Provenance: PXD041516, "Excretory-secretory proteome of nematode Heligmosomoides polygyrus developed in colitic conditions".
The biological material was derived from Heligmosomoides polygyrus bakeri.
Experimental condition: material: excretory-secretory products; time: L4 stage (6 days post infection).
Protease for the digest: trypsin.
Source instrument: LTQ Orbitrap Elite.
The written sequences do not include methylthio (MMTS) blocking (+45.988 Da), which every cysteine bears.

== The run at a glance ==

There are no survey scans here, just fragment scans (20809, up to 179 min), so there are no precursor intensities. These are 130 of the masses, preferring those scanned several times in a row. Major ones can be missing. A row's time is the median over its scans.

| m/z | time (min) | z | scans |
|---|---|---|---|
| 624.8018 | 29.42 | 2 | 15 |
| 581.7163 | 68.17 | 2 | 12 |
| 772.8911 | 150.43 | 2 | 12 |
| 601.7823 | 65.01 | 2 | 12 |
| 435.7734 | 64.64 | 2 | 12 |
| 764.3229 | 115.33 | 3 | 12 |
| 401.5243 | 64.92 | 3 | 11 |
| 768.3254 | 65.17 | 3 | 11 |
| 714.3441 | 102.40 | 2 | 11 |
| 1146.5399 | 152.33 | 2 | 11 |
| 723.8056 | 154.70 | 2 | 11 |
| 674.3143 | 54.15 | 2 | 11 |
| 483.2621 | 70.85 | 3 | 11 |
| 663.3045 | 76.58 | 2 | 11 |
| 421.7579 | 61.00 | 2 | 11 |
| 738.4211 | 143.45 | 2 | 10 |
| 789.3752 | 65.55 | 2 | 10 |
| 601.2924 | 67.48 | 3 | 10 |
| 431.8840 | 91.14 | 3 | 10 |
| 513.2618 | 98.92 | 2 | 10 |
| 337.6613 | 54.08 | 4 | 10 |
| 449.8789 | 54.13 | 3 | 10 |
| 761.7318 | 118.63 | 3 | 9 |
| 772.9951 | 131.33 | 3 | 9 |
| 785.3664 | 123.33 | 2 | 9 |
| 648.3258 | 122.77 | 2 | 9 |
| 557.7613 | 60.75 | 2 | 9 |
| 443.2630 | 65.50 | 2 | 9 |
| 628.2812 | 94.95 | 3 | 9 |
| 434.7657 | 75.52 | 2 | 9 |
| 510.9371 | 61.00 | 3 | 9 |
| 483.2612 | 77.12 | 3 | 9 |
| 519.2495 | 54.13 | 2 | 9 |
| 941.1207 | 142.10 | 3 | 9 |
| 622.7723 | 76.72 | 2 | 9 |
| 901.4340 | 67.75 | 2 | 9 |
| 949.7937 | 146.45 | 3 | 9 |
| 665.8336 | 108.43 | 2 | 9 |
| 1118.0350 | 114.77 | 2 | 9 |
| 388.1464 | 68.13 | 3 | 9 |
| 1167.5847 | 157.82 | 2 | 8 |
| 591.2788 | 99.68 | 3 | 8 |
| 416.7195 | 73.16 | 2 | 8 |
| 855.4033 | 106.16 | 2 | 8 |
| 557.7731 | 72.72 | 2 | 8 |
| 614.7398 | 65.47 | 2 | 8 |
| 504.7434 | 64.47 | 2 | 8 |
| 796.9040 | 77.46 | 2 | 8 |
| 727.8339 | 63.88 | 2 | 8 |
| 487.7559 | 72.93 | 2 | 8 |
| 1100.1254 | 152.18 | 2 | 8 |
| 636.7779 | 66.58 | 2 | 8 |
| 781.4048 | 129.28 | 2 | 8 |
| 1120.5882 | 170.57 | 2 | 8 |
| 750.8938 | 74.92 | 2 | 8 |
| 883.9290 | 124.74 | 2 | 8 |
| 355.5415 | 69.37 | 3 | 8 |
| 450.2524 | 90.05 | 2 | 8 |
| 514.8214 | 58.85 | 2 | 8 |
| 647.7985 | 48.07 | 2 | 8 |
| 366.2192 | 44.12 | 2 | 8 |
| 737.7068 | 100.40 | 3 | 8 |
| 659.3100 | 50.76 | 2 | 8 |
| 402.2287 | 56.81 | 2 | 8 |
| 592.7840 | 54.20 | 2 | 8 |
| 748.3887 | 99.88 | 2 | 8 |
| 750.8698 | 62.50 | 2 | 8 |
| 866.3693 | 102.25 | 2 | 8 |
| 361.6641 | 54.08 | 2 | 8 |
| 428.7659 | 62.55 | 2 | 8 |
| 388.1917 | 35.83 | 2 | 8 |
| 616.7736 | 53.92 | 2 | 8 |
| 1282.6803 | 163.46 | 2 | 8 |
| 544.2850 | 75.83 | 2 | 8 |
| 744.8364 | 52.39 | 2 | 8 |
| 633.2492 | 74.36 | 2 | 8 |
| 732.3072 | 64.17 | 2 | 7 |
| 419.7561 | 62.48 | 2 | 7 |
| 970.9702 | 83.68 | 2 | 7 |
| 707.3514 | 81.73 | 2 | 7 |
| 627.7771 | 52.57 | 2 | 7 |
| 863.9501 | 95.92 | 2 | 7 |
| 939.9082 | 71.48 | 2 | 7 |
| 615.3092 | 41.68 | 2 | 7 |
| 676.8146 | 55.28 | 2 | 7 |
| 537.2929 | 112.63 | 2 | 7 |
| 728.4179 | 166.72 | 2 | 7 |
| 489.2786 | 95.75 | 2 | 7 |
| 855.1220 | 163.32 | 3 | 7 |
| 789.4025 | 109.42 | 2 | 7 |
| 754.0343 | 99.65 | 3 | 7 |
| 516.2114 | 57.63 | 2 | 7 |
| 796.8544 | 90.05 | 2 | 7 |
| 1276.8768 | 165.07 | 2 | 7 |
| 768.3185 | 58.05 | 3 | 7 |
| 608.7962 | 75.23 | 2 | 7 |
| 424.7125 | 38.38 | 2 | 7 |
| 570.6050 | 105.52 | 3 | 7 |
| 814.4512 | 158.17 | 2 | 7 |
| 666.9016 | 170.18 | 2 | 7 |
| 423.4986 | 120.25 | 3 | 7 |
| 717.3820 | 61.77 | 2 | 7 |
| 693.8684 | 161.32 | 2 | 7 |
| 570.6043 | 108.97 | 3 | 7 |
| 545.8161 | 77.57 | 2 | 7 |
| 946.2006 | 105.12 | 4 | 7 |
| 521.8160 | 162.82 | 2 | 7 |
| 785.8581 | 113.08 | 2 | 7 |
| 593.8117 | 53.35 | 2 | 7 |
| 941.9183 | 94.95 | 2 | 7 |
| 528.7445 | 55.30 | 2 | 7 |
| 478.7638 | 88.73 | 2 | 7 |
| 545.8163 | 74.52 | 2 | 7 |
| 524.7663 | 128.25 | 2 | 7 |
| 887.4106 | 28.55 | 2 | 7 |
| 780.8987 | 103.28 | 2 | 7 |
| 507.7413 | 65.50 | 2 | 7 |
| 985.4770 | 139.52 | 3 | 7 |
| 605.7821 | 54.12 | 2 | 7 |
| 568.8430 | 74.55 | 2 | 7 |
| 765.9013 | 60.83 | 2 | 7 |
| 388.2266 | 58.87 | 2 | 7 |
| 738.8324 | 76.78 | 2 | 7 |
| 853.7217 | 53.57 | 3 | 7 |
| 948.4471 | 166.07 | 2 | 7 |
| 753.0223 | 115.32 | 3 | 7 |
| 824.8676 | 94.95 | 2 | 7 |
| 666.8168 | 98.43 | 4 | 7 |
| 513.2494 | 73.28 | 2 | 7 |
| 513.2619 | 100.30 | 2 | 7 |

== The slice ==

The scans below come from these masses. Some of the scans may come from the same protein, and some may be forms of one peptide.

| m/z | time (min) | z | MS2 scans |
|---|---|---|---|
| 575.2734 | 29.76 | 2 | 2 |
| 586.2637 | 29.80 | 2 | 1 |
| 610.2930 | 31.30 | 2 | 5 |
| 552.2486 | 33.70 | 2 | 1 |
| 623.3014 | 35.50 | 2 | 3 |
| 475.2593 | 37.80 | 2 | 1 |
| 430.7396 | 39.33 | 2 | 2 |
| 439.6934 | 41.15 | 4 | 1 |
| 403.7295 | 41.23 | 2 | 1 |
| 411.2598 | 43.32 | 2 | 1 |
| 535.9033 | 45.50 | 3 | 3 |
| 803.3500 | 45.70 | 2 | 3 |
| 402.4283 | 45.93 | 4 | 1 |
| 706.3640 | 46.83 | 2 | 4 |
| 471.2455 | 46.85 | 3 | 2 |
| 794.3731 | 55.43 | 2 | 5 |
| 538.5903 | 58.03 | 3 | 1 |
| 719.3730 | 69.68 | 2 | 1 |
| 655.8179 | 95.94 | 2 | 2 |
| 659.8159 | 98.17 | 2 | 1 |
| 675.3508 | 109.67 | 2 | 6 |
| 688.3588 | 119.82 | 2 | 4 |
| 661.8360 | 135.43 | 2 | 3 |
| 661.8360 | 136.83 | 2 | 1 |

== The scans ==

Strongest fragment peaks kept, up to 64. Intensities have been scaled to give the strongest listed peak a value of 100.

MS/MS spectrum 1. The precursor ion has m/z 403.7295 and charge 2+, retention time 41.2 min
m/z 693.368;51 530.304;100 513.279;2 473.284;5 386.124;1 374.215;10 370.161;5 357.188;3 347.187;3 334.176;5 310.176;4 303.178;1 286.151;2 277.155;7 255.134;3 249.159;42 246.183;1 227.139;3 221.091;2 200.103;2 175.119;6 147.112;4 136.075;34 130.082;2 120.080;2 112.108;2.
Fragment annotation: 175.12 (y1), 303.18 (y2), 374.22 (y3), 473.28 (y4), 530.30 (y5), 693.37 (y6), 347.19 (y6^2+), 277.16 (b2), 334.18 (b3), 286.15 (y2-NH3), 357.19 (y3-NH3), 513.28 (y5-NH3), 249.16 (a2), 200.10 (internal AQ), 221.09 (internal YG), 136.08 (imm. Y)
Peptide call: IYGVAQR (confident, 99%)

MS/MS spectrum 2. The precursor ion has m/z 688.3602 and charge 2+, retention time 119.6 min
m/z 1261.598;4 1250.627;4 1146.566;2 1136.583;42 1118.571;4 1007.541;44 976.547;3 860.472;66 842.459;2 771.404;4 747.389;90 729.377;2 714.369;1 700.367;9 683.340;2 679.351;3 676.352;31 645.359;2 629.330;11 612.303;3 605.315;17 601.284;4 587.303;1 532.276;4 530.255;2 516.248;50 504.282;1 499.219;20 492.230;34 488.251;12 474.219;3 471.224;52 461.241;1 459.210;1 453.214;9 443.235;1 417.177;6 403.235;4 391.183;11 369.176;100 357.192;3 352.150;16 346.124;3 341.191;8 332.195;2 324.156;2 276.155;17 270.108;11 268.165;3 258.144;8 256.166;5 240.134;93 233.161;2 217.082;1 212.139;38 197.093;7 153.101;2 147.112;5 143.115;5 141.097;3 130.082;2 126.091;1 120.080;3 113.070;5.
Fragment annotation: 147.11 (y1), 276.16 (y2), 391.18 (y3), 492.23 (y4), 605.32 (y5), 676.35 (y6), 747.39 (y7), 860.47 (y8), 1007.54 (y9), 1136.58 (y10), 1250.63 (y11), 126.09 (b1), 240.13 (b2), 369.18 (b3), 516.25 (b4), 629.33 (b5), 700.37 (b6), 771.40 (b7), 258.14 (y2-H2O), 474.22 (y4-H2O), 587.30 (y5-H2O), 729.38 (y7-H2O), 842.46 (y8-H2O), 1118.57 (y10-H2O), 352.15 (b3-NH3), 499.22 (b4-NH3), 612.30 (b5-NH3), 683.34 (b6-NH3), 212.14 (a2), 488.25 (a4), 679.35 (p-H2O^2+), 217.08 (internal TD), 256.17 (internal IAA), 332.20 (internal FIA), 346.12 (internal TDE), 403.24 (internal FIAA), 459.21 (internal ITDE), 461.24 (internal EFIA), 120.08 (imm. F)
Peptide call: (+26.02)-VNEFIAAITDEK (likely, 80%)

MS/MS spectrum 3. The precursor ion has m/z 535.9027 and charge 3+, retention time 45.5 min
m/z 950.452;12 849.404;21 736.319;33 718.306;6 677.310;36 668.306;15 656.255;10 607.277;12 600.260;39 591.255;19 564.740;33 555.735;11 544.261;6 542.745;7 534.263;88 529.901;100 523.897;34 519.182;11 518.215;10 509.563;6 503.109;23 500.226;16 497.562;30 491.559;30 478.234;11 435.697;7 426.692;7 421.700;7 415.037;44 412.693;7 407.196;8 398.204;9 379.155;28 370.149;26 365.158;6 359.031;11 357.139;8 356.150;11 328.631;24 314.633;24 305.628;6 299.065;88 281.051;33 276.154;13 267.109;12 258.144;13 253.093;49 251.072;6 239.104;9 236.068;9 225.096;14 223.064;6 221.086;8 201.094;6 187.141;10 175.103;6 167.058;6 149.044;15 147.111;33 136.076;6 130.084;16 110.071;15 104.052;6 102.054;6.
Fragment annotation: 147.11 (y1), 276.15 (y2), 407.20 (y3), 478.23 (y4), 607.28 (y5), 736.32 (y6), 849.40 (y7), 950.45 (y8), 544.26 (y9^2+), 677.31 (y11^2+), 497.56 (y12^3+), 253.09 (b2), 656.26 (b5), 328.63 (b5^2+), 379.16 (b6^2+), 435.70 (b7^2+), 564.74 (b9^2+), 600.26 (b10^2+), 258.14 (y2-H2O), 718.31 (y6-H2O), 668.31 (y11-H2O^2+), 370.15 (b6-H2O^2+), 426.69 (b7-H2O^2+), 555.74 (b9-H2O^2+), 591.26 (b10-H2O^2+), 225.10 (a2), 529.90 (p-H2O^3+), 267.11 (internal HE), 102.05 (imm. E), 104.05 (imm. M), 110.07 (imm. H)
Peptide call: DHHEHTLEEAMEK (confident, 99%)

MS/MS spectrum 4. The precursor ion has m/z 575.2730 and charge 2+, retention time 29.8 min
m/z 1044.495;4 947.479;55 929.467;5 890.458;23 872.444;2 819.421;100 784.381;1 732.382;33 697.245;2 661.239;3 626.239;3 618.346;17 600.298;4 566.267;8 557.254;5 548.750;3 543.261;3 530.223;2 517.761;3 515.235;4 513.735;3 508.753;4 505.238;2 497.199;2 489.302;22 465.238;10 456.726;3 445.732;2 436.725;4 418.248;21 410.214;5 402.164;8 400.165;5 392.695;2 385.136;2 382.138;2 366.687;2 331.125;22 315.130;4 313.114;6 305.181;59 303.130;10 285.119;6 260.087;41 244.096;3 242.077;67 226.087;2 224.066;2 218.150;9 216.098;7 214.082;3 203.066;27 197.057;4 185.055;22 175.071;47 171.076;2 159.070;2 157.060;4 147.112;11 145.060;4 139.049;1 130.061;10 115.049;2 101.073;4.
Fragment annotation: 147.11 (y1), 218.15 (y2), 305.18 (y3), 489.30 (y5), 618.35 (y6), 732.38 (y7), 819.42 (y8), 410.21 (y8^2+), 890.46 (y9), 445.73 (y9^2+), 947.48 (y10), 517.76 (y11^2+), 203.07 (b2), 260.09 (b3), 331.13 (b4), 661.24 (b7), 872.44 (y9-H2O), 436.73 (y9-H2O^2+), 929.47 (y10-H2O), 465.24 (y10-H2O^2+), 508.75 (y11-H2O^2+), 185.06 (b2-H2O), 242.08 (b3-H2O), 313.11 (b4-H2O), 175.07 (a2), 303.13 (a4), 566.27 (p-H2O^2+), 145.06 (internal SG), 216.10 (internal SGA), 315.13 (internal NEA), 402.16 (internal ASNE)
Peptide call: DSGASNEAISAK (confident, 99%)

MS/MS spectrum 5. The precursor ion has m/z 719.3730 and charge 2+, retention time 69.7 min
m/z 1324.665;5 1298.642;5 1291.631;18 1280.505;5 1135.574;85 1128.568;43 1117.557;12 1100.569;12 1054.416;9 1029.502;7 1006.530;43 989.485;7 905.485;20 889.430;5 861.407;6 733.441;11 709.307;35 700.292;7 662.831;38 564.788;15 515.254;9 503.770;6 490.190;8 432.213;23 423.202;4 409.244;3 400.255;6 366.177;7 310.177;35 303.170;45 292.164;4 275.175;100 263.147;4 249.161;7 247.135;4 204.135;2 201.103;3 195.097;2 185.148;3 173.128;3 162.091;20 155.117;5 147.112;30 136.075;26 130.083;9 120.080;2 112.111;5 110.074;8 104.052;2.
Fragment annotation: nothing assigned
Peptide call: no confident match

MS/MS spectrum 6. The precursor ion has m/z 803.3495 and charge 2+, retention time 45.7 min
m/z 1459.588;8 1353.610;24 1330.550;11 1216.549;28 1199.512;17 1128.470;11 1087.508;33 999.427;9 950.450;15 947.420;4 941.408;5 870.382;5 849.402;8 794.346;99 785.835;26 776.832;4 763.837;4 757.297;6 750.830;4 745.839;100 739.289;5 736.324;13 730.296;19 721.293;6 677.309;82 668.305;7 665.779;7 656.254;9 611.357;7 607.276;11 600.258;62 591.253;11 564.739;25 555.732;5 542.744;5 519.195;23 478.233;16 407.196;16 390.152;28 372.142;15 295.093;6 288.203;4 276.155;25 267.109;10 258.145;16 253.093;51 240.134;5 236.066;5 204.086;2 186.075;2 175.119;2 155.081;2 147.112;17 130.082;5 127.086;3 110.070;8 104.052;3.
Same neutral mass as scan 3, in a different charge state and at about the same time. The peaks in common include scan 3's y2, y3, y4, y5, y6, y7, y8 and y11^2+.
Fragment annotation: 147.11 (y1), 276.16 (y2), 407.20 (y3), 478.23 (y4), 607.28 (y5), 736.32 (y6), 849.40 (y7), 950.45 (y8), 1087.51 (y9), 1216.55 (y10), 1353.61 (y11), 677.31 (y11^2+), 745.84 (y12^2+), 253.09 (b2), 390.15 (b3), 519.20 (b4), 656.25 (b5), 757.30 (b6), 870.38 (b7), 999.43 (b8), 1128.47 (b9), 564.74 (b9^2+), 1199.51 (b10), 600.26 (b10^2+), 1330.55 (b11), 665.78 (b11^2+), 1459.59 (b12), 730.30 (b12^2+), 258.15 (y2-H2O), 668.31 (y11-H2O^2+), 372.14 (b3-H2O), 739.29 (b6-H2O), 555.73 (b9-H2O^2+), 591.25 (b10-H2O^2+), 721.29 (b12-H2O^2+), 794.35 (p-H2O^2+), 267.11 (internal HE), 104.05 (imm. M), 110.07 (imm. H)
Peptide call: DHHEHTLEEAMEK (confident, 99%)

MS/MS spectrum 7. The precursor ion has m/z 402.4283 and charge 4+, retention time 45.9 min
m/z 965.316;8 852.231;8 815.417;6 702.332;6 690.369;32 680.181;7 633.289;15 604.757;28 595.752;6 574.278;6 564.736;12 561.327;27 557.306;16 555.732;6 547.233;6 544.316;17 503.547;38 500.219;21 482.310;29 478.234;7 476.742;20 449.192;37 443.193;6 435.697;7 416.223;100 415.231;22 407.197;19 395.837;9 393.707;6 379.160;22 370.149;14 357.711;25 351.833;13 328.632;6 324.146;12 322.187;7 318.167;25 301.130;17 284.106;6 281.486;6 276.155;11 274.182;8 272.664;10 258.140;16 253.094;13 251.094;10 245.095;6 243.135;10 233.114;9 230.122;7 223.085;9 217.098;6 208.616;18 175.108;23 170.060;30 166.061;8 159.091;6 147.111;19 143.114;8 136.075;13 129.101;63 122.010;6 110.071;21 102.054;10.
Fragment annotation: 147.11 (y1), 276.16 (y2), 407.20 (y3), 478.23 (y4), 253.09 (b2), 328.63 (b5^2+), 379.16 (b6^2+), 435.70 (b7^2+), 500.22 (b8^2+), 564.74 (b9^2+), 129.10 (y1-H2O), 251.09 (b4-H2O^2+), 370.15 (b6-H2O^2+), 555.73 (b9-H2O^2+), 102.05 (imm. E), 110.07 (imm. H)
Peptide call: DHHEHTLEEAMEK selected as M+1 (probable, 90%)

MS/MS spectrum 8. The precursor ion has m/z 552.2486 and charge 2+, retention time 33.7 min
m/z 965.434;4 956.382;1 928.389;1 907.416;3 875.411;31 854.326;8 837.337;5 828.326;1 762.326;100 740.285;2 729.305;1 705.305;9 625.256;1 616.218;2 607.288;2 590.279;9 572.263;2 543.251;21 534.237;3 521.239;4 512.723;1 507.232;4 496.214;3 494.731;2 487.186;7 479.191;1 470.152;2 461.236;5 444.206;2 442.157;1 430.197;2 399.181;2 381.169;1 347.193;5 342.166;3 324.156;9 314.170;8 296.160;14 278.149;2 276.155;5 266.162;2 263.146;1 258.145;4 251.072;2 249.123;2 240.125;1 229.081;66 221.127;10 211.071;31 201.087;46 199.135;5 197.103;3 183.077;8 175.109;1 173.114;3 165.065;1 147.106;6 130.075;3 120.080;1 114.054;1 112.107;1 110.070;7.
Fragment annotation: 276.16 (y2), 347.19 (y3), 461.24 (y4), 590.28 (y5), 705.31 (y6), 762.33 (y7), 875.41 (y8), 229.08 (b2), 342.17 (b3), 258.15 (y2-H2O), 444.21 (y4-NH3), 572.26 (y5-H2O), 211.07 (b2-H2O), 324.16 (b3-H2O), 114.05 (a1), 201.09 (a2), 314.17 (a3)
Peptide call: (+26.02)-DSIGDENAEK (likely, 80%)

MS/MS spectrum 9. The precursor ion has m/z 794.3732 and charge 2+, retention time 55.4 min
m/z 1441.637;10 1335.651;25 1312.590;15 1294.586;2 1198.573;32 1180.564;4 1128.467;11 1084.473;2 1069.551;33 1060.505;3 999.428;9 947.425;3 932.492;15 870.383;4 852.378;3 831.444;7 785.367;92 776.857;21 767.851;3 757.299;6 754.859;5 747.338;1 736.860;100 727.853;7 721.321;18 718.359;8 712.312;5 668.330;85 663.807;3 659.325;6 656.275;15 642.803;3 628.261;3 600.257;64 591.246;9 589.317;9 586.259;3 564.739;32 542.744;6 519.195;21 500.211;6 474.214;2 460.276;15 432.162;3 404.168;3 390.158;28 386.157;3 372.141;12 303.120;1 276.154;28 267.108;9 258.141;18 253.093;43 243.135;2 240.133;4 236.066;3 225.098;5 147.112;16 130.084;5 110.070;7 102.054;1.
Fragment annotation: 147.11 (y1), 276.15 (y2), 460.28 (y4), 589.32 (y5), 718.36 (y6), 831.44 (y7), 932.49 (y8), 1069.55 (y9), 1335.65 (y11), 668.33 (y11^2+), 736.86 (y12^2+), 253.09 (b2), 519.20 (b4), 757.30 (b6), 870.38 (b7), 999.43 (b8), 500.21 (b8^2+), 1128.47 (b9), 564.74 (b9^2+), 600.26 (b10^2+), 1312.59 (b11), 1441.64 (b12), 721.32 (b12^2+), 130.08 (y1-NH3), 258.14 (y2-H2O), 659.33 (y11-H2O^2+), 727.85 (y12-H2O^2+), 372.14 (b3-H2O), 852.38 (b7-H2O), 591.25 (b10-H2O^2+), 1294.59 (b11-H2O), 712.31 (b12-H2O^2+), 225.10 (a2), 785.37 (p-H2O^2+), 243.14 (internal LE), 267.11 (internal HE), 386.16 (internal HHE-H2O), 404.17 (internal HHE), 102.05 (imm. E), 110.07 (imm. H)
Peptide call: DHHEHTLEEALEK (confident, 99%)

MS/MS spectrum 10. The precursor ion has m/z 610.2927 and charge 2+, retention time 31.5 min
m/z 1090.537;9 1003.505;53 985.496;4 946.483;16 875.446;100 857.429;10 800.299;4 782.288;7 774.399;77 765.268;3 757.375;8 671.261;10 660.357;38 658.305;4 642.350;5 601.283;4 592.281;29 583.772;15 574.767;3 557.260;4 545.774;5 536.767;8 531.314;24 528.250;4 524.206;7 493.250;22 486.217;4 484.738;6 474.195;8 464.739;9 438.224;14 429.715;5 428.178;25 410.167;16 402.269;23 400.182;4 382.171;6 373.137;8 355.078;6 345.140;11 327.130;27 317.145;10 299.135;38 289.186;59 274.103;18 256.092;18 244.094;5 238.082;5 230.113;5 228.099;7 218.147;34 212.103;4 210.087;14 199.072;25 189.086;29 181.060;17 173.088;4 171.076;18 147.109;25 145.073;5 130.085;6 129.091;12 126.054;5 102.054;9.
Fragment annotation: 218.15 (y2), 289.19 (y3), 402.27 (y4), 531.31 (y5), 660.36 (y6), 774.40 (y7), 875.45 (y8), 438.22 (y8^2+), 946.48 (y9), 1003.51 (y10), 1090.54 (y11), 545.77 (y11^2+), 274.10 (b3), 345.14 (b4), 130.09 (y1-NH3), 642.35 (y6-H2O), 757.38 (y7-NH3), 857.43 (y8-H2O), 429.72 (y8-NH3^2+), 464.74 (y9-H2O^2+), 985.50 (y10-H2O), 493.25 (y10-H2O^2+), 536.77 (y11-H2O^2+), 199.07 (b2-H2O), 256.09 (b3-H2O), 327.13 (b4-H2O), 428.18 (b5-H2O), 671.26 (b7-H2O), 800.30 (b8-H2O), 102.05 (a1), 189.09 (a2), 317.15 (a4), 601.28 (p-H2O^2+), 212.10 (internal GAT-H2O), 230.11 (internal GAT), 244.09 (internal NE), 373.14 (internal NEE), 486.22 (internal NEEI)
Peptide call: ESGATNEEIAAK (confident, 99%)

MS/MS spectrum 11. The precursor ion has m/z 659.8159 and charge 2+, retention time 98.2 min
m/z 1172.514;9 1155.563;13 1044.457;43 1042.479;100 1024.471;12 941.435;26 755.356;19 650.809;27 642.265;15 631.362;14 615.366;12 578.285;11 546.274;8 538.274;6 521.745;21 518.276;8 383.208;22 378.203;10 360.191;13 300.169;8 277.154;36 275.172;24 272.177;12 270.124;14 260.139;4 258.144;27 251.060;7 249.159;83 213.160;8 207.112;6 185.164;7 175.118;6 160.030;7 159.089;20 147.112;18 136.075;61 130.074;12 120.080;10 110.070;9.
Fragment annotation: 147.11 (y1), 275.17 (y2), 642.27 (y5), 755.36 (y6), 941.44 (y7), 1042.48 (y8), 521.75 (y8^2+), 1155.56 (y9), 578.29 (y9^2+), 277.15 (b2), 378.20 (b3), 1044.46 (b8), 1172.51 (b9), 258.14 (y2-NH3), 1024.47 (y8-H2O), 360.19 (b3-H2O), 546.27 (b4-H2O), 249.16 (a2), 650.81 (p-H2O^2+), 272.18 (internal WL-CO), 300.17 (internal WL), 136.08 (imm. Y), 159.09 (imm. W)
Peptide call: YLTWLTDEQK and a sodium ion in place of a proton (+21.982 Da), position not fixed by the fragments (probable, 90%)

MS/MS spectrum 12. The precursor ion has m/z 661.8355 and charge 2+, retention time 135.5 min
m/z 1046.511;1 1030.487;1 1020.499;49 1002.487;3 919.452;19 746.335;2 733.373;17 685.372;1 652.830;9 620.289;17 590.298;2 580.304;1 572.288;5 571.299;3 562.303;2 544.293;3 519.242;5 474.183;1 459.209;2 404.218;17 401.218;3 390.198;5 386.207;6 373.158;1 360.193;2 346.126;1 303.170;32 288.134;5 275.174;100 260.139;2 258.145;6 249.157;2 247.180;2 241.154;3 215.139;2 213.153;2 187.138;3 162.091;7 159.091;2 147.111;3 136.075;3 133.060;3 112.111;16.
Fragment annotation: 147.11 (y1), 275.17 (y2), 519.24 (y4), 620.29 (y5), 733.37 (y6), 1020.50 (y8), 303.17 (b2), 404.22 (b3), 590.30 (b4), 919.45 (b7), 258.15 (y2-NH3), 1002.49 (y8-H2O), 386.21 (b3-H2O), 572.29 (b4-H2O), 685.37 (b5-H2O), 1030.49 (b8-H2O), 162.09 (a1), 562.30 (a4), 652.83 (p-H2O^2+), 215.14 (internal LT), 260.14 (internal TW-CO), 288.13 (internal TW), 346.13 (internal TDE), 401.22 (internal LTW), 459.21 (internal LTDE), 474.18 (internal TDEQ), 136.08 (imm. Y), 159.09 (imm. W)
Peptide call: (+26.02)-YLTWLTDEQK (possible, 55%)

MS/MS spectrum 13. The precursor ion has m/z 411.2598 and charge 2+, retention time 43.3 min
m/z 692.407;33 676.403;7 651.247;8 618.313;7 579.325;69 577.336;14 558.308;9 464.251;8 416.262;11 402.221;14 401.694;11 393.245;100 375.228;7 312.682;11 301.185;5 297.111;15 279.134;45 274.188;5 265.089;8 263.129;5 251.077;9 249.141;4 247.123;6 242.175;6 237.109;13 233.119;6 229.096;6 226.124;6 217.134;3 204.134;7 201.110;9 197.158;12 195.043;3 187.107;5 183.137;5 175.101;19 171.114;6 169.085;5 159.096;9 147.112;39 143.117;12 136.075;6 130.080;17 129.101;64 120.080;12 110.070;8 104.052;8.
Fragment annotation: 416.26 (y4), 579.33 (y5), 692.41 (y6), 136.08 (imm. Y)
Peptide call: KIYGLAR selected as M+1 (probable, 90%)

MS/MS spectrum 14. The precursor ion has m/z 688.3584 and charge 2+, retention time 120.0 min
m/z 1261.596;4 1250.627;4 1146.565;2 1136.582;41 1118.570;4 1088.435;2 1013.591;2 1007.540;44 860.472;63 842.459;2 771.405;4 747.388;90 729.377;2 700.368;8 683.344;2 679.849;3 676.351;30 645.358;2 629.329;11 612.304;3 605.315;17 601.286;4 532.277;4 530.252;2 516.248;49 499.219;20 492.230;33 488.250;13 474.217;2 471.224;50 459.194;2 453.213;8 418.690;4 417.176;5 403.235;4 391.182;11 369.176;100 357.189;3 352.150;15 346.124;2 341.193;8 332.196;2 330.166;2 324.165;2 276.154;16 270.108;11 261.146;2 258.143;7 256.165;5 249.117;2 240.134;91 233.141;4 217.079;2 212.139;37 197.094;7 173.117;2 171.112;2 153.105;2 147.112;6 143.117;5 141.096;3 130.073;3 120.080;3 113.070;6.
Fragment annotation: 147.11 (y1), 276.15 (y2), 391.18 (y3), 492.23 (y4), 605.32 (y5), 676.35 (y6), 747.39 (y7), 860.47 (y8), 1007.54 (y9), 1136.58 (y10), 1250.63 (y11), 240.13 (b2), 369.18 (b3), 516.25 (b4), 629.33 (b5), 700.37 (b6), 771.41 (b7), 258.14 (y2-H2O), 474.22 (y4-H2O), 330.17 (y6-NH3^2+), 729.38 (y7-H2O), 842.46 (y8-H2O), 1118.57 (y10-H2O), 352.15 (b3-NH3), 499.22 (b4-NH3), 612.30 (b5-NH3), 683.34 (b6-NH3), 212.14 (a2), 488.25 (a4), 679.85 (p-NH3^2+), 256.17 (internal IAA), 332.20 (internal FIA), 346.12 (internal TDE), 403.24 (internal FIAA), 120.08 (imm. F)
Peptide call: (+26.02)-VNEFIAAITDEK (likely, 80%)

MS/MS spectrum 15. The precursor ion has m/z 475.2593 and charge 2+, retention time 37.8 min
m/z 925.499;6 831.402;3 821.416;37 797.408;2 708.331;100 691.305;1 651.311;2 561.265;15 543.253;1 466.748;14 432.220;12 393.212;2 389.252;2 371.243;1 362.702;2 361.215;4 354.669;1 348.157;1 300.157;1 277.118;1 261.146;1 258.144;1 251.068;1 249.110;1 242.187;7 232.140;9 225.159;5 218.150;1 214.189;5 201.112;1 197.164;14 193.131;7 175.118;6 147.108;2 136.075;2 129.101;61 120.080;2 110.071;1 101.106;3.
Fragment annotation: 175.12 (y1), 232.14 (y2), 432.22 (y4), 561.27 (y5), 708.33 (y6), 354.67 (y6^2+), 821.42 (y7), 242.19 (b2), 389.25 (b3), 543.25 (y5-H2O), 691.31 (y6-NH3), 225.16 (b2-NH3), 371.24 (b3-H2O), 101.11 (a1), 214.19 (a2), 466.75 (p-NH3^2+), 277.12 (internal FE), 348.16 (internal FEA), 120.08 (imm. F)
Peptide call: KIFEAEGR (confident, 99%)

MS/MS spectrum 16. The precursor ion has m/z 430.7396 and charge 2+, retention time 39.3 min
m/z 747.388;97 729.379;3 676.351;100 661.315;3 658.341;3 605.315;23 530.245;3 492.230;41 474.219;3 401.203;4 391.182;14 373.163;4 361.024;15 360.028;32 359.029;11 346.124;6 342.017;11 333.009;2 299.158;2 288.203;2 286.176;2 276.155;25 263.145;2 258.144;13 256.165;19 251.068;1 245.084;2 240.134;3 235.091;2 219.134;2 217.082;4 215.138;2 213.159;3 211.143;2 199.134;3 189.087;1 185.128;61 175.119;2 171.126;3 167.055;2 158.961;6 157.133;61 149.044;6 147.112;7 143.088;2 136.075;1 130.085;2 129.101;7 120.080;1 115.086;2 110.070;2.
Fragment annotation: 147.11 (y1), 276.16 (y2), 391.18 (y3), 492.23 (y4), 605.32 (y5), 676.35 (y6), 747.39 (y7), 185.13 (b2), 256.17 (b3), 129.10 (y1-H2O), 130.09 (y1-NH3), 258.14 (y2-H2O), 474.22 (y4-H2O), 658.34 (y6-H2O), 729.38 (y7-H2O), 157.13 (a2), 189.09 (internal TD-CO), 215.14 (internal IT), 217.08 (internal TD), 286.18 (internal AIT), 346.12 (internal TDE), 401.20 (internal AITD)
Peptide call: IAAITDEK (confident, 99%)

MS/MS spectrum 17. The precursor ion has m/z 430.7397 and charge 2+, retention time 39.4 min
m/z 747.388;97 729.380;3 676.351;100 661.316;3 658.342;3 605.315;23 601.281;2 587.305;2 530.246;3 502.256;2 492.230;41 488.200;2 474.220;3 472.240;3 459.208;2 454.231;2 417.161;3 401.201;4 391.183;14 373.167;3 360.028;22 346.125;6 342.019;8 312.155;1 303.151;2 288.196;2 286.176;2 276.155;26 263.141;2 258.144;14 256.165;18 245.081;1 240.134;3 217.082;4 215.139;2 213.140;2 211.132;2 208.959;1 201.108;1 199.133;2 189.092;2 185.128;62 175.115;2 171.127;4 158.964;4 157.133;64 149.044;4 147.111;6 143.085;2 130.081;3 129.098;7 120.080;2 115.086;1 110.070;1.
The same precursor as scan 16 and at about the same time. Shared peaks include that scan's b3, y1, y2, y3, y4, y5, y6 and y7.
Fragment annotation: 147.11 (y1), 276.16 (y2), 391.18 (y3), 492.23 (y4), 605.32 (y5), 676.35 (y6), 747.39 (y7), 185.13 (b2), 256.17 (b3), 258.14 (y2-H2O), 474.22 (y4-H2O), 587.31 (y5-H2O), 658.34 (y6-H2O), 729.38 (y7-H2O), 157.13 (a2), 215.14 (internal IT), 217.08 (internal TD), 286.18 (internal AIT), 346.13 (internal TDE), 401.20 (internal AITD), 459.21 (internal ITDE)
Peptide call: IAAITDEK (confident, 99%)

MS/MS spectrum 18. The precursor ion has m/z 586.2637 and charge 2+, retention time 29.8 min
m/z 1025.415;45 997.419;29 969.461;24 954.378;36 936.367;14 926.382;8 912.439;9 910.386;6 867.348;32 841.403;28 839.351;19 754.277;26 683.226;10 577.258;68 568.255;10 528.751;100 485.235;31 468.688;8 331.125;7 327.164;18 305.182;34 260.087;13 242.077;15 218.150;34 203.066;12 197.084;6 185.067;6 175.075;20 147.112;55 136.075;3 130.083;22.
Compared with scan 4, the neutral mass is about 21.98 Da heavier. The peaks in common include that scan's b2, b3, b4, y1, y2 and y3. Moved by the same mass, divided by the ion's charge: scan 4's b7 to 683.23, y8 to 841.40, y9 to 912.44, y10 to 969.46, y11^2+ to 528.75.
Fragment annotation: 147.11 (y1), 218.15 (y2), 305.18 (y3), 841.40 (y8), 912.44 (y9), 969.46 (y10), 485.24 (y10^2+), 528.75 (y11^2+), 203.07 (b2), 260.09 (b3), 331.13 (b4), 683.23 (b7), 867.35 (b9), 954.38 (b10), 1025.42 (b11), 242.08 (b3-H2O), 936.37 (b10-H2O), 839.35 (a9), 926.38 (a10), 997.42 (a11), 577.26 (p-H2O^2+)
Peptide call: DSGASNEAISAK plus a sodium ion in place of a proton (+21.982 Da), site not determined (probable, 90%)

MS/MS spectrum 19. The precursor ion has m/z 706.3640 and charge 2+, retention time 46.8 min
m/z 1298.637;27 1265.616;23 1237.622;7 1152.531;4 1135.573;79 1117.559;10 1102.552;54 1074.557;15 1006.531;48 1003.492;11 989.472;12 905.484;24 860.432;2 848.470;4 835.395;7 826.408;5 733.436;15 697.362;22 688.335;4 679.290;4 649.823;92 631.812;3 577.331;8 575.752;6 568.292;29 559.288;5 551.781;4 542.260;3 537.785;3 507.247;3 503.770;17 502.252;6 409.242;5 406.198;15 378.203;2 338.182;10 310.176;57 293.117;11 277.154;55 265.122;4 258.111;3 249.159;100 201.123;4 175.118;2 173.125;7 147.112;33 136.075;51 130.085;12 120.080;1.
Fragment annotation: 147.11 (y1), 310.18 (y2), 409.24 (y3), 577.33 (y5), 733.44 (y6), 848.47 (y7), 905.48 (y8), 1006.53 (y9), 503.77 (y9^2+), 1135.57 (y10), 568.29 (y10^2+), 1298.64 (y11), 649.82 (y11^2+), 277.15 (b2), 406.20 (b3), 507.25 (b4), 679.29 (b6), 835.40 (b7), 1003.49 (b9), 502.25 (b9^2+), 1102.55 (b10), 551.78 (b10^2+), 1265.62 (b11), 130.09 (y1-NH3), 1117.56 (y10-H2O), 559.29 (y10-H2O^2+), 249.16 (a2), 378.20 (a3), 1074.56 (a10), 1237.62 (a11), 697.36 (p-H2O^2+), 136.08 (imm. Y)
Peptide call: IYETGDRPAVYK (confident, 99%)

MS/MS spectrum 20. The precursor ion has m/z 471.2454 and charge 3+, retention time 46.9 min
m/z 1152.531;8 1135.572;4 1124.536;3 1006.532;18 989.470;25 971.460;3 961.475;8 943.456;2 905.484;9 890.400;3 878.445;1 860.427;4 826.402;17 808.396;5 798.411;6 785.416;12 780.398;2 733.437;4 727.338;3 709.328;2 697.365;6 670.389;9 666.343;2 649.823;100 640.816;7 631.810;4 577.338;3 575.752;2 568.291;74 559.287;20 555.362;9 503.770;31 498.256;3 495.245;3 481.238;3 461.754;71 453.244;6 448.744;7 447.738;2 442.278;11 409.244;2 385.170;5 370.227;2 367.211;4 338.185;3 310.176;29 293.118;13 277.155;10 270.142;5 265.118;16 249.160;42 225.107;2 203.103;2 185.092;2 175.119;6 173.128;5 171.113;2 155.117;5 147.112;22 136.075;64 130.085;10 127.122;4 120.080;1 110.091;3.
Same neutral mass as scan 19, in a different charge state and at about the same time. Recurring here: that scan's y5, y6, y8, y9, y9^2+, y10, y10^2+ and y11^2+.
Fragment annotation: 147.11 (y1), 310.18 (y2), 409.24 (y3), 577.34 (y5), 733.44 (y6), 905.48 (y8), 453.24 (y8^2+), 1006.53 (y9), 503.77 (y9^2+), 1135.57 (y10), 568.29 (y10^2+), 649.82 (y11^2+), 277.16 (b2), 130.09 (y1-NH3), 559.29 (y10-H2O^2+), 640.82 (y11-H2O^2+), 249.16 (a2), 171.11 (internal AV), 136.08 (imm. Y)
Peptide call: IYETGDRPAVYK (confident, 99%)

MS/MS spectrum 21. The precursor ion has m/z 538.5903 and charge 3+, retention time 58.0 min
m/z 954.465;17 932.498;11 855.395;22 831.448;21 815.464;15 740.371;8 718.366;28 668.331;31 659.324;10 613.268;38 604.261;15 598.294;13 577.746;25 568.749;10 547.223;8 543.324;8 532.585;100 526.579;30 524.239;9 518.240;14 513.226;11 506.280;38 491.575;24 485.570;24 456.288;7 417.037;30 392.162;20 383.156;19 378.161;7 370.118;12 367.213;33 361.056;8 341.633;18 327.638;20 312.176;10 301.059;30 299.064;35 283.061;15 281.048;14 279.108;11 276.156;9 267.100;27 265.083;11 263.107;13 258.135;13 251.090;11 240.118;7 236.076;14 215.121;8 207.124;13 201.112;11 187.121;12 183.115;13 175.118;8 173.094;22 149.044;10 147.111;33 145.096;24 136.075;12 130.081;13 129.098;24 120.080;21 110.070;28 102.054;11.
Fragment annotation: 147.11 (y1), 276.16 (y2), 718.37 (y6), 831.45 (y7), 932.50 (y8), 668.33 (y11^2+), 491.58 (y12^3+), 279.11 (b2), 341.63 (b5^2+), 392.16 (b6^2+), 513.23 (b8^2+), 577.75 (b9^2+), 613.27 (b10^2+), 659.32 (y11-H2O^2+), 383.16 (b6-H2O^2+), 568.75 (b9-H2O^2+), 604.26 (b10-H2O^2+), 532.59 (p-H2O^3+), 102.05 (imm. E), 110.07 (imm. H)
Peptide call: (+26.02)-DHHEHTLEEALEK (unlikely, 35%)

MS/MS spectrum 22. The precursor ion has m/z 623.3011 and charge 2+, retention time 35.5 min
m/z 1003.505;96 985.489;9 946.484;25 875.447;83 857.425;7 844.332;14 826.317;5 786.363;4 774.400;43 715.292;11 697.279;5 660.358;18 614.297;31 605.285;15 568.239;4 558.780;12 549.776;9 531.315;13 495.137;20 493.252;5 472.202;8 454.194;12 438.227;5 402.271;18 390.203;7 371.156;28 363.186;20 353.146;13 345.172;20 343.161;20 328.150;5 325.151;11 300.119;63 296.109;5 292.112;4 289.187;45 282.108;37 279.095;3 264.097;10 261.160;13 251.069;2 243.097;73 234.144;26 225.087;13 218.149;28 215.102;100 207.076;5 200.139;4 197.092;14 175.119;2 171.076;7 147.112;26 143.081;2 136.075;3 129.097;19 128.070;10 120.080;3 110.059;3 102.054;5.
Compared with scan 10, this peptide measures about 26.02 Da heavier. Shared peaks include scan 10's y4, y5, y6, y7, y8, y8^2+, y9 and y10. Shifted by that mass: that scan's b3 to 300.12, b4 to 371.16.
Fragment annotation: 147.11 (y1), 218.15 (y2), 289.19 (y3), 402.27 (y4), 531.32 (y5), 660.36 (y6), 774.40 (y7), 875.45 (y8), 438.23 (y8^2+), 946.48 (y9), 1003.51 (y10), 243.10 (b2), 300.12 (b3), 371.16 (b4), 472.20 (b5), 715.29 (b7), 844.33 (b8), 200.14 (y2-H2O), 985.49 (y10-H2O), 493.25 (y10-H2O^2+), 225.09 (b2-H2O), 282.11 (b3-H2O), 353.15 (b4-H2O), 454.19 (b5-H2O), 568.24 (b6-H2O), 697.28 (b7-H2O), 826.32 (b8-H2O), 128.07 (a1), 215.10 (a2), 343.16 (a4), 614.30 (p-H2O^2+), 143.08 (internal AA), 102.05 (imm. E)
Peptide call: (+26.02)-ESGATNEEIAAK (likely, 80%)

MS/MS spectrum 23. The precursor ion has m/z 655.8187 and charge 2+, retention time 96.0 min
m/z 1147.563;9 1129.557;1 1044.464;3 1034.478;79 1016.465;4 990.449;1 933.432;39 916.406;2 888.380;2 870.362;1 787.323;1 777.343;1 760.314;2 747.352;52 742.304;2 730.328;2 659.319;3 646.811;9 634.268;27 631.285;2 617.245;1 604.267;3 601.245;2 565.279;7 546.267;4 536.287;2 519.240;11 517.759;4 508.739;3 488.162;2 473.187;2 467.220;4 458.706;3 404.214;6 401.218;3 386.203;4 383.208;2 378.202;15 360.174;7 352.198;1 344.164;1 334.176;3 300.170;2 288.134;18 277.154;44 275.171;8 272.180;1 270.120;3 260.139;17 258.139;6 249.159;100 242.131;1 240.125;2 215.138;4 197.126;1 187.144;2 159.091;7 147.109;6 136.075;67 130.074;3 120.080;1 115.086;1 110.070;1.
Fragment annotation: 275.17 (y2), 404.21 (y3), 519.24 (y4), 634.27 (y5), 747.35 (y6), 933.43 (y7), 467.22 (y7^2+), 1034.48 (y8), 1147.56 (y9), 277.15 (b2), 378.20 (b3), 386.20 (y3-H2O), 617.25 (y5-NH3), 730.33 (y6-NH3), 916.41 (y7-NH3), 458.71 (y7-NH3^2+), 1016.47 (y8-H2O), 508.74 (y8-H2O^2+), 1129.56 (y9-H2O), 565.28 (y9-H2O^2+), 546.27 (b4-H2O), 249.16 (a2), 646.81 (p-H2O^2+), 187.14 (internal LT-CO), 197.13 (internal LT-H2O), 215.14 (internal LT), 260.14 (internal TW-CO), 288.13 (internal TW), 300.17 (internal WL), 383.21 (internal LTW-H2O), 401.22 (internal LTW), 473.19 (internal LDDE), 488.16 (internal DDEQ), 136.08 (imm. Y), 159.09 (imm. W)
Peptide call: YLTWLDDEQK (confident, 99%)

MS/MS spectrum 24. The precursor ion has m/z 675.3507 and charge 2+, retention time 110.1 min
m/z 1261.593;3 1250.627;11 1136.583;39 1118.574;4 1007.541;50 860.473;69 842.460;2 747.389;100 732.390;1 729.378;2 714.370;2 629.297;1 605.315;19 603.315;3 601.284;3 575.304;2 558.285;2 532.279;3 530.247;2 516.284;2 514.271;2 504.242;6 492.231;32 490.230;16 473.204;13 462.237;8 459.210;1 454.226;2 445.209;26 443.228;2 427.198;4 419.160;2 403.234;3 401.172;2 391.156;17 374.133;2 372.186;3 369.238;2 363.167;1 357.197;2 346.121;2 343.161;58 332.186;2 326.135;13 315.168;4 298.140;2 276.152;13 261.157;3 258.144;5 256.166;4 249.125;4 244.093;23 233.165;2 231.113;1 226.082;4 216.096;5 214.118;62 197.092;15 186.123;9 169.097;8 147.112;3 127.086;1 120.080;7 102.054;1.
Against scan 17, the neutral mass is about 489.22 Da heavier. The peaks in common include scan 17's y1, y2, y4, y5 and y7.
Fragment annotation: 147.11 (y1), 276.15 (y2), 492.23 (y4), 605.32 (y5), 747.39 (y7), 860.47 (y8), 1007.54 (y9), 1136.58 (y10), 1250.63 (y11), 214.12 (b2), 343.16 (b3), 490.23 (b4), 603.32 (b5), 258.14 (y2-H2O), 729.38 (y7-H2O), 842.46 (y8-H2O), 1118.57 (y10-H2O), 197.09 (b2-NH3), 326.14 (b3-NH3), 473.20 (b4-NH3), 186.12 (a2), 315.17 (a3), 462.24 (a4), 216.10 (internal NE-CO), 226.08 (internal NE-H2O), 233.17 (internal FI-CO), 244.09 (internal NE), 256.17 (internal IAA), 261.16 (internal FI), 403.23 (internal FIAA), 459.21 (internal ITDE), 504.24 (internal NEFI), 102.05 (imm. E), 120.08 (imm. F)
Peptide call: VNEFIAAITDEK (confident, 99%)

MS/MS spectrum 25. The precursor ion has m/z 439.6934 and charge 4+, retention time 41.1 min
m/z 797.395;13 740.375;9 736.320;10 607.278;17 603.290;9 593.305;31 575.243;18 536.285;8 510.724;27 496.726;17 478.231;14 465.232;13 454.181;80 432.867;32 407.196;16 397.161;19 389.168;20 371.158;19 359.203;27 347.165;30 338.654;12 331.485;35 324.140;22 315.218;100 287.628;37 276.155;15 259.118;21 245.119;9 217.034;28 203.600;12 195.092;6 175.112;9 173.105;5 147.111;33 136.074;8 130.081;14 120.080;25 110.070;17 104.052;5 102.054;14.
Fragment annotation: 147.11 (y1), 276.16 (y2), 407.20 (y3), 478.23 (y4), 607.28 (y5), 736.32 (y6), 397.16 (b6^2+), 454.18 (b7^2+), 510.72 (b8^2+), 575.24 (b9^2+), 102.05 (imm. E), 104.05 (imm. M), 110.07 (imm. H)
Peptide call: DHHHEHNIEEAMEK (confident, 99%)

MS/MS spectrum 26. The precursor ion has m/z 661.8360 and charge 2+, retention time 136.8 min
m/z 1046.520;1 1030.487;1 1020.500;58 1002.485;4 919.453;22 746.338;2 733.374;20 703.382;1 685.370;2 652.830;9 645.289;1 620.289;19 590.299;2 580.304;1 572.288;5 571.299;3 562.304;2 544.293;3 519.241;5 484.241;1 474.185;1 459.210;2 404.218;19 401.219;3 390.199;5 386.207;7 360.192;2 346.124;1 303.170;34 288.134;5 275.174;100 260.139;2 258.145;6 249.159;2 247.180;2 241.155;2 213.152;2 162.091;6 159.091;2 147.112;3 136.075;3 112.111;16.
Fragment annotation: 147.11 (y1), 275.17 (y2), 519.24 (y4), 620.29 (y5), 733.37 (y6), 1020.50 (y8), 303.17 (b2), 404.22 (b3), 590.30 (b4), 703.38 (b5), 919.45 (b7), 258.15 (y2-NH3), 1002.49 (y8-H2O), 386.21 (b3-H2O), 572.29 (b4-H2O), 685.37 (b5-H2O), 1030.49 (b8-H2O), 162.09 (a1), 562.30 (a4), 652.83 (p-H2O^2+), 260.14 (internal TW-CO), 288.13 (internal TW), 346.12 (internal TDE), 401.22 (internal LTW), 459.21 (internal LTDE), 474.19 (internal TDEQ), 136.08 (imm. Y), 159.09 (imm. W)
Peptide call: (+26.02)-YLTWLTDEQK (possible, 55%)

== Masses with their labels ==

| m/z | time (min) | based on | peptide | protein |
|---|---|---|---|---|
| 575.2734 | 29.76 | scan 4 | DSGASNEAISAK | F-BAR domain-containing protein (A0A3P7ZEG5) |
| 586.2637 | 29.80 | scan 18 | DSGASNEAISAK, carrying a sodium ion in place of a proton (+21.982 Da) at an undetermined site | F-BAR domain-containing protein (A0A3P7ZEG5) |
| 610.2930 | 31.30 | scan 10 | ESGATNEEIAAK | F-BAR domain-containing protein (A0A3P7ZEG5) |
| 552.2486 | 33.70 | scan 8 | (+26.02)-DSIGDENAEK (uncertain) | F-BAR domain-containing protein (A0A3P7ZEG5), if the peptide is right |
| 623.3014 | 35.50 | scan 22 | (+26.02)-ESGATNEEIAAK (uncertain) | F-BAR domain-containing protein (A0A3P7ZEG5), if the peptide is right |
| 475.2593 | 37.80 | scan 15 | KIFEAEGR | F-BAR domain-containing protein (A0A3P7ZEG5) |
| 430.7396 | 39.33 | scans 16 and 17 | IAAITDEK | F-BAR domain-containing protein (A0A3P7ZEG5) |
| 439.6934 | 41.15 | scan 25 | DHHHEHNIEEAMEK | F-BAR domain-containing protein (A0A3P7ZEG5) |
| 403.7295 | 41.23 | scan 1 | IYGVAQR | F-BAR domain-containing protein (A0A3P7ZEG5) |
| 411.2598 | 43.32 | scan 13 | KIYGLAR selected as M+1 | F-BAR domain-containing protein (A0A3P7ZEG5) |
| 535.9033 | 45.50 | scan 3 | DHHEHTLEEAMEK | F-BAR domain-containing protein (A0A3P7ZEG5) |
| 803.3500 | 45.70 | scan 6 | DHHEHTLEEAMEK | F-BAR domain-containing protein (A0A3P7ZEG5) |
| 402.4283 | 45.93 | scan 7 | DHHEHTLEEAMEK selected as M+1 | F-BAR domain-containing protein (A0A3P7ZEG5) |
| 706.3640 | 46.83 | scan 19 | IYETGDRPAVYK | F-BAR domain-containing protein (A0A3P7ZEG5) |
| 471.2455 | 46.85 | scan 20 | IYETGDRPAVYK | F-BAR domain-containing protein (A0A3P7ZEG5) |
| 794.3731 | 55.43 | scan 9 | DHHEHTLEEALEK | F-BAR domain-containing protein (A0A3P7ZEG5) |
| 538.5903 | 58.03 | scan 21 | (+26.02)-DHHEHTLEEALEK (only a guess) | F-BAR domain-containing protein (A0A3P7ZEG5), if the peptide is right |
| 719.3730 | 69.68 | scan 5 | unknown | - |
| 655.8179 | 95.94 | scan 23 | YLTWLDDEQK | F-BAR domain-containing protein (A0A3P7ZEG5) |
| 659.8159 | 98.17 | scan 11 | YLTWLTDEQK, carrying a sodium ion in place of a proton (+21.982 Da) at an undetermined site | F-BAR domain-containing protein (A0A3P7ZEG5) |
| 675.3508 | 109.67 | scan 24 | VNEFIAAITDEK | F-BAR domain-containing protein (A0A3P7ZEG5) |
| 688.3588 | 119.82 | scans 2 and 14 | (+26.02)-VNEFIAAITDEK (uncertain) | F-BAR domain-containing protein (A0A3P7ZEG5), if the peptide is right |
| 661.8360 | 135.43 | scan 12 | (+26.02)-YLTWLTDEQK (uncertain) | F-BAR domain-containing protein (A0A3P7ZEG5), if the peptide is right |
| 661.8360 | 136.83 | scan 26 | (+26.02)-YLTWLTDEQK (uncertain) | F-BAR domain-containing protein (A0A3P7ZEG5), if the peptide is right |

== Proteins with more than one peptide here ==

- Scans 1, 3, 4, 6, 7, 9, 10, 11, 13, 15, 16, 17, 18, 19, 20, 23, 24 and 25: 13 peptides of F-BAR domain-containing protein (HPBE_LOCUS9834, A0A3P7ZEG5). These scans cover residues 895-918, 932-938, 1089-1098, 1103-1110, 1209-1221, 1332-1338, 1342-1364, 1370-1381, 1475-1488 and 1561-1572 of its 1629 residues. Scans 2, 8, 12, 14, 21, 22 and 26 may belong here too.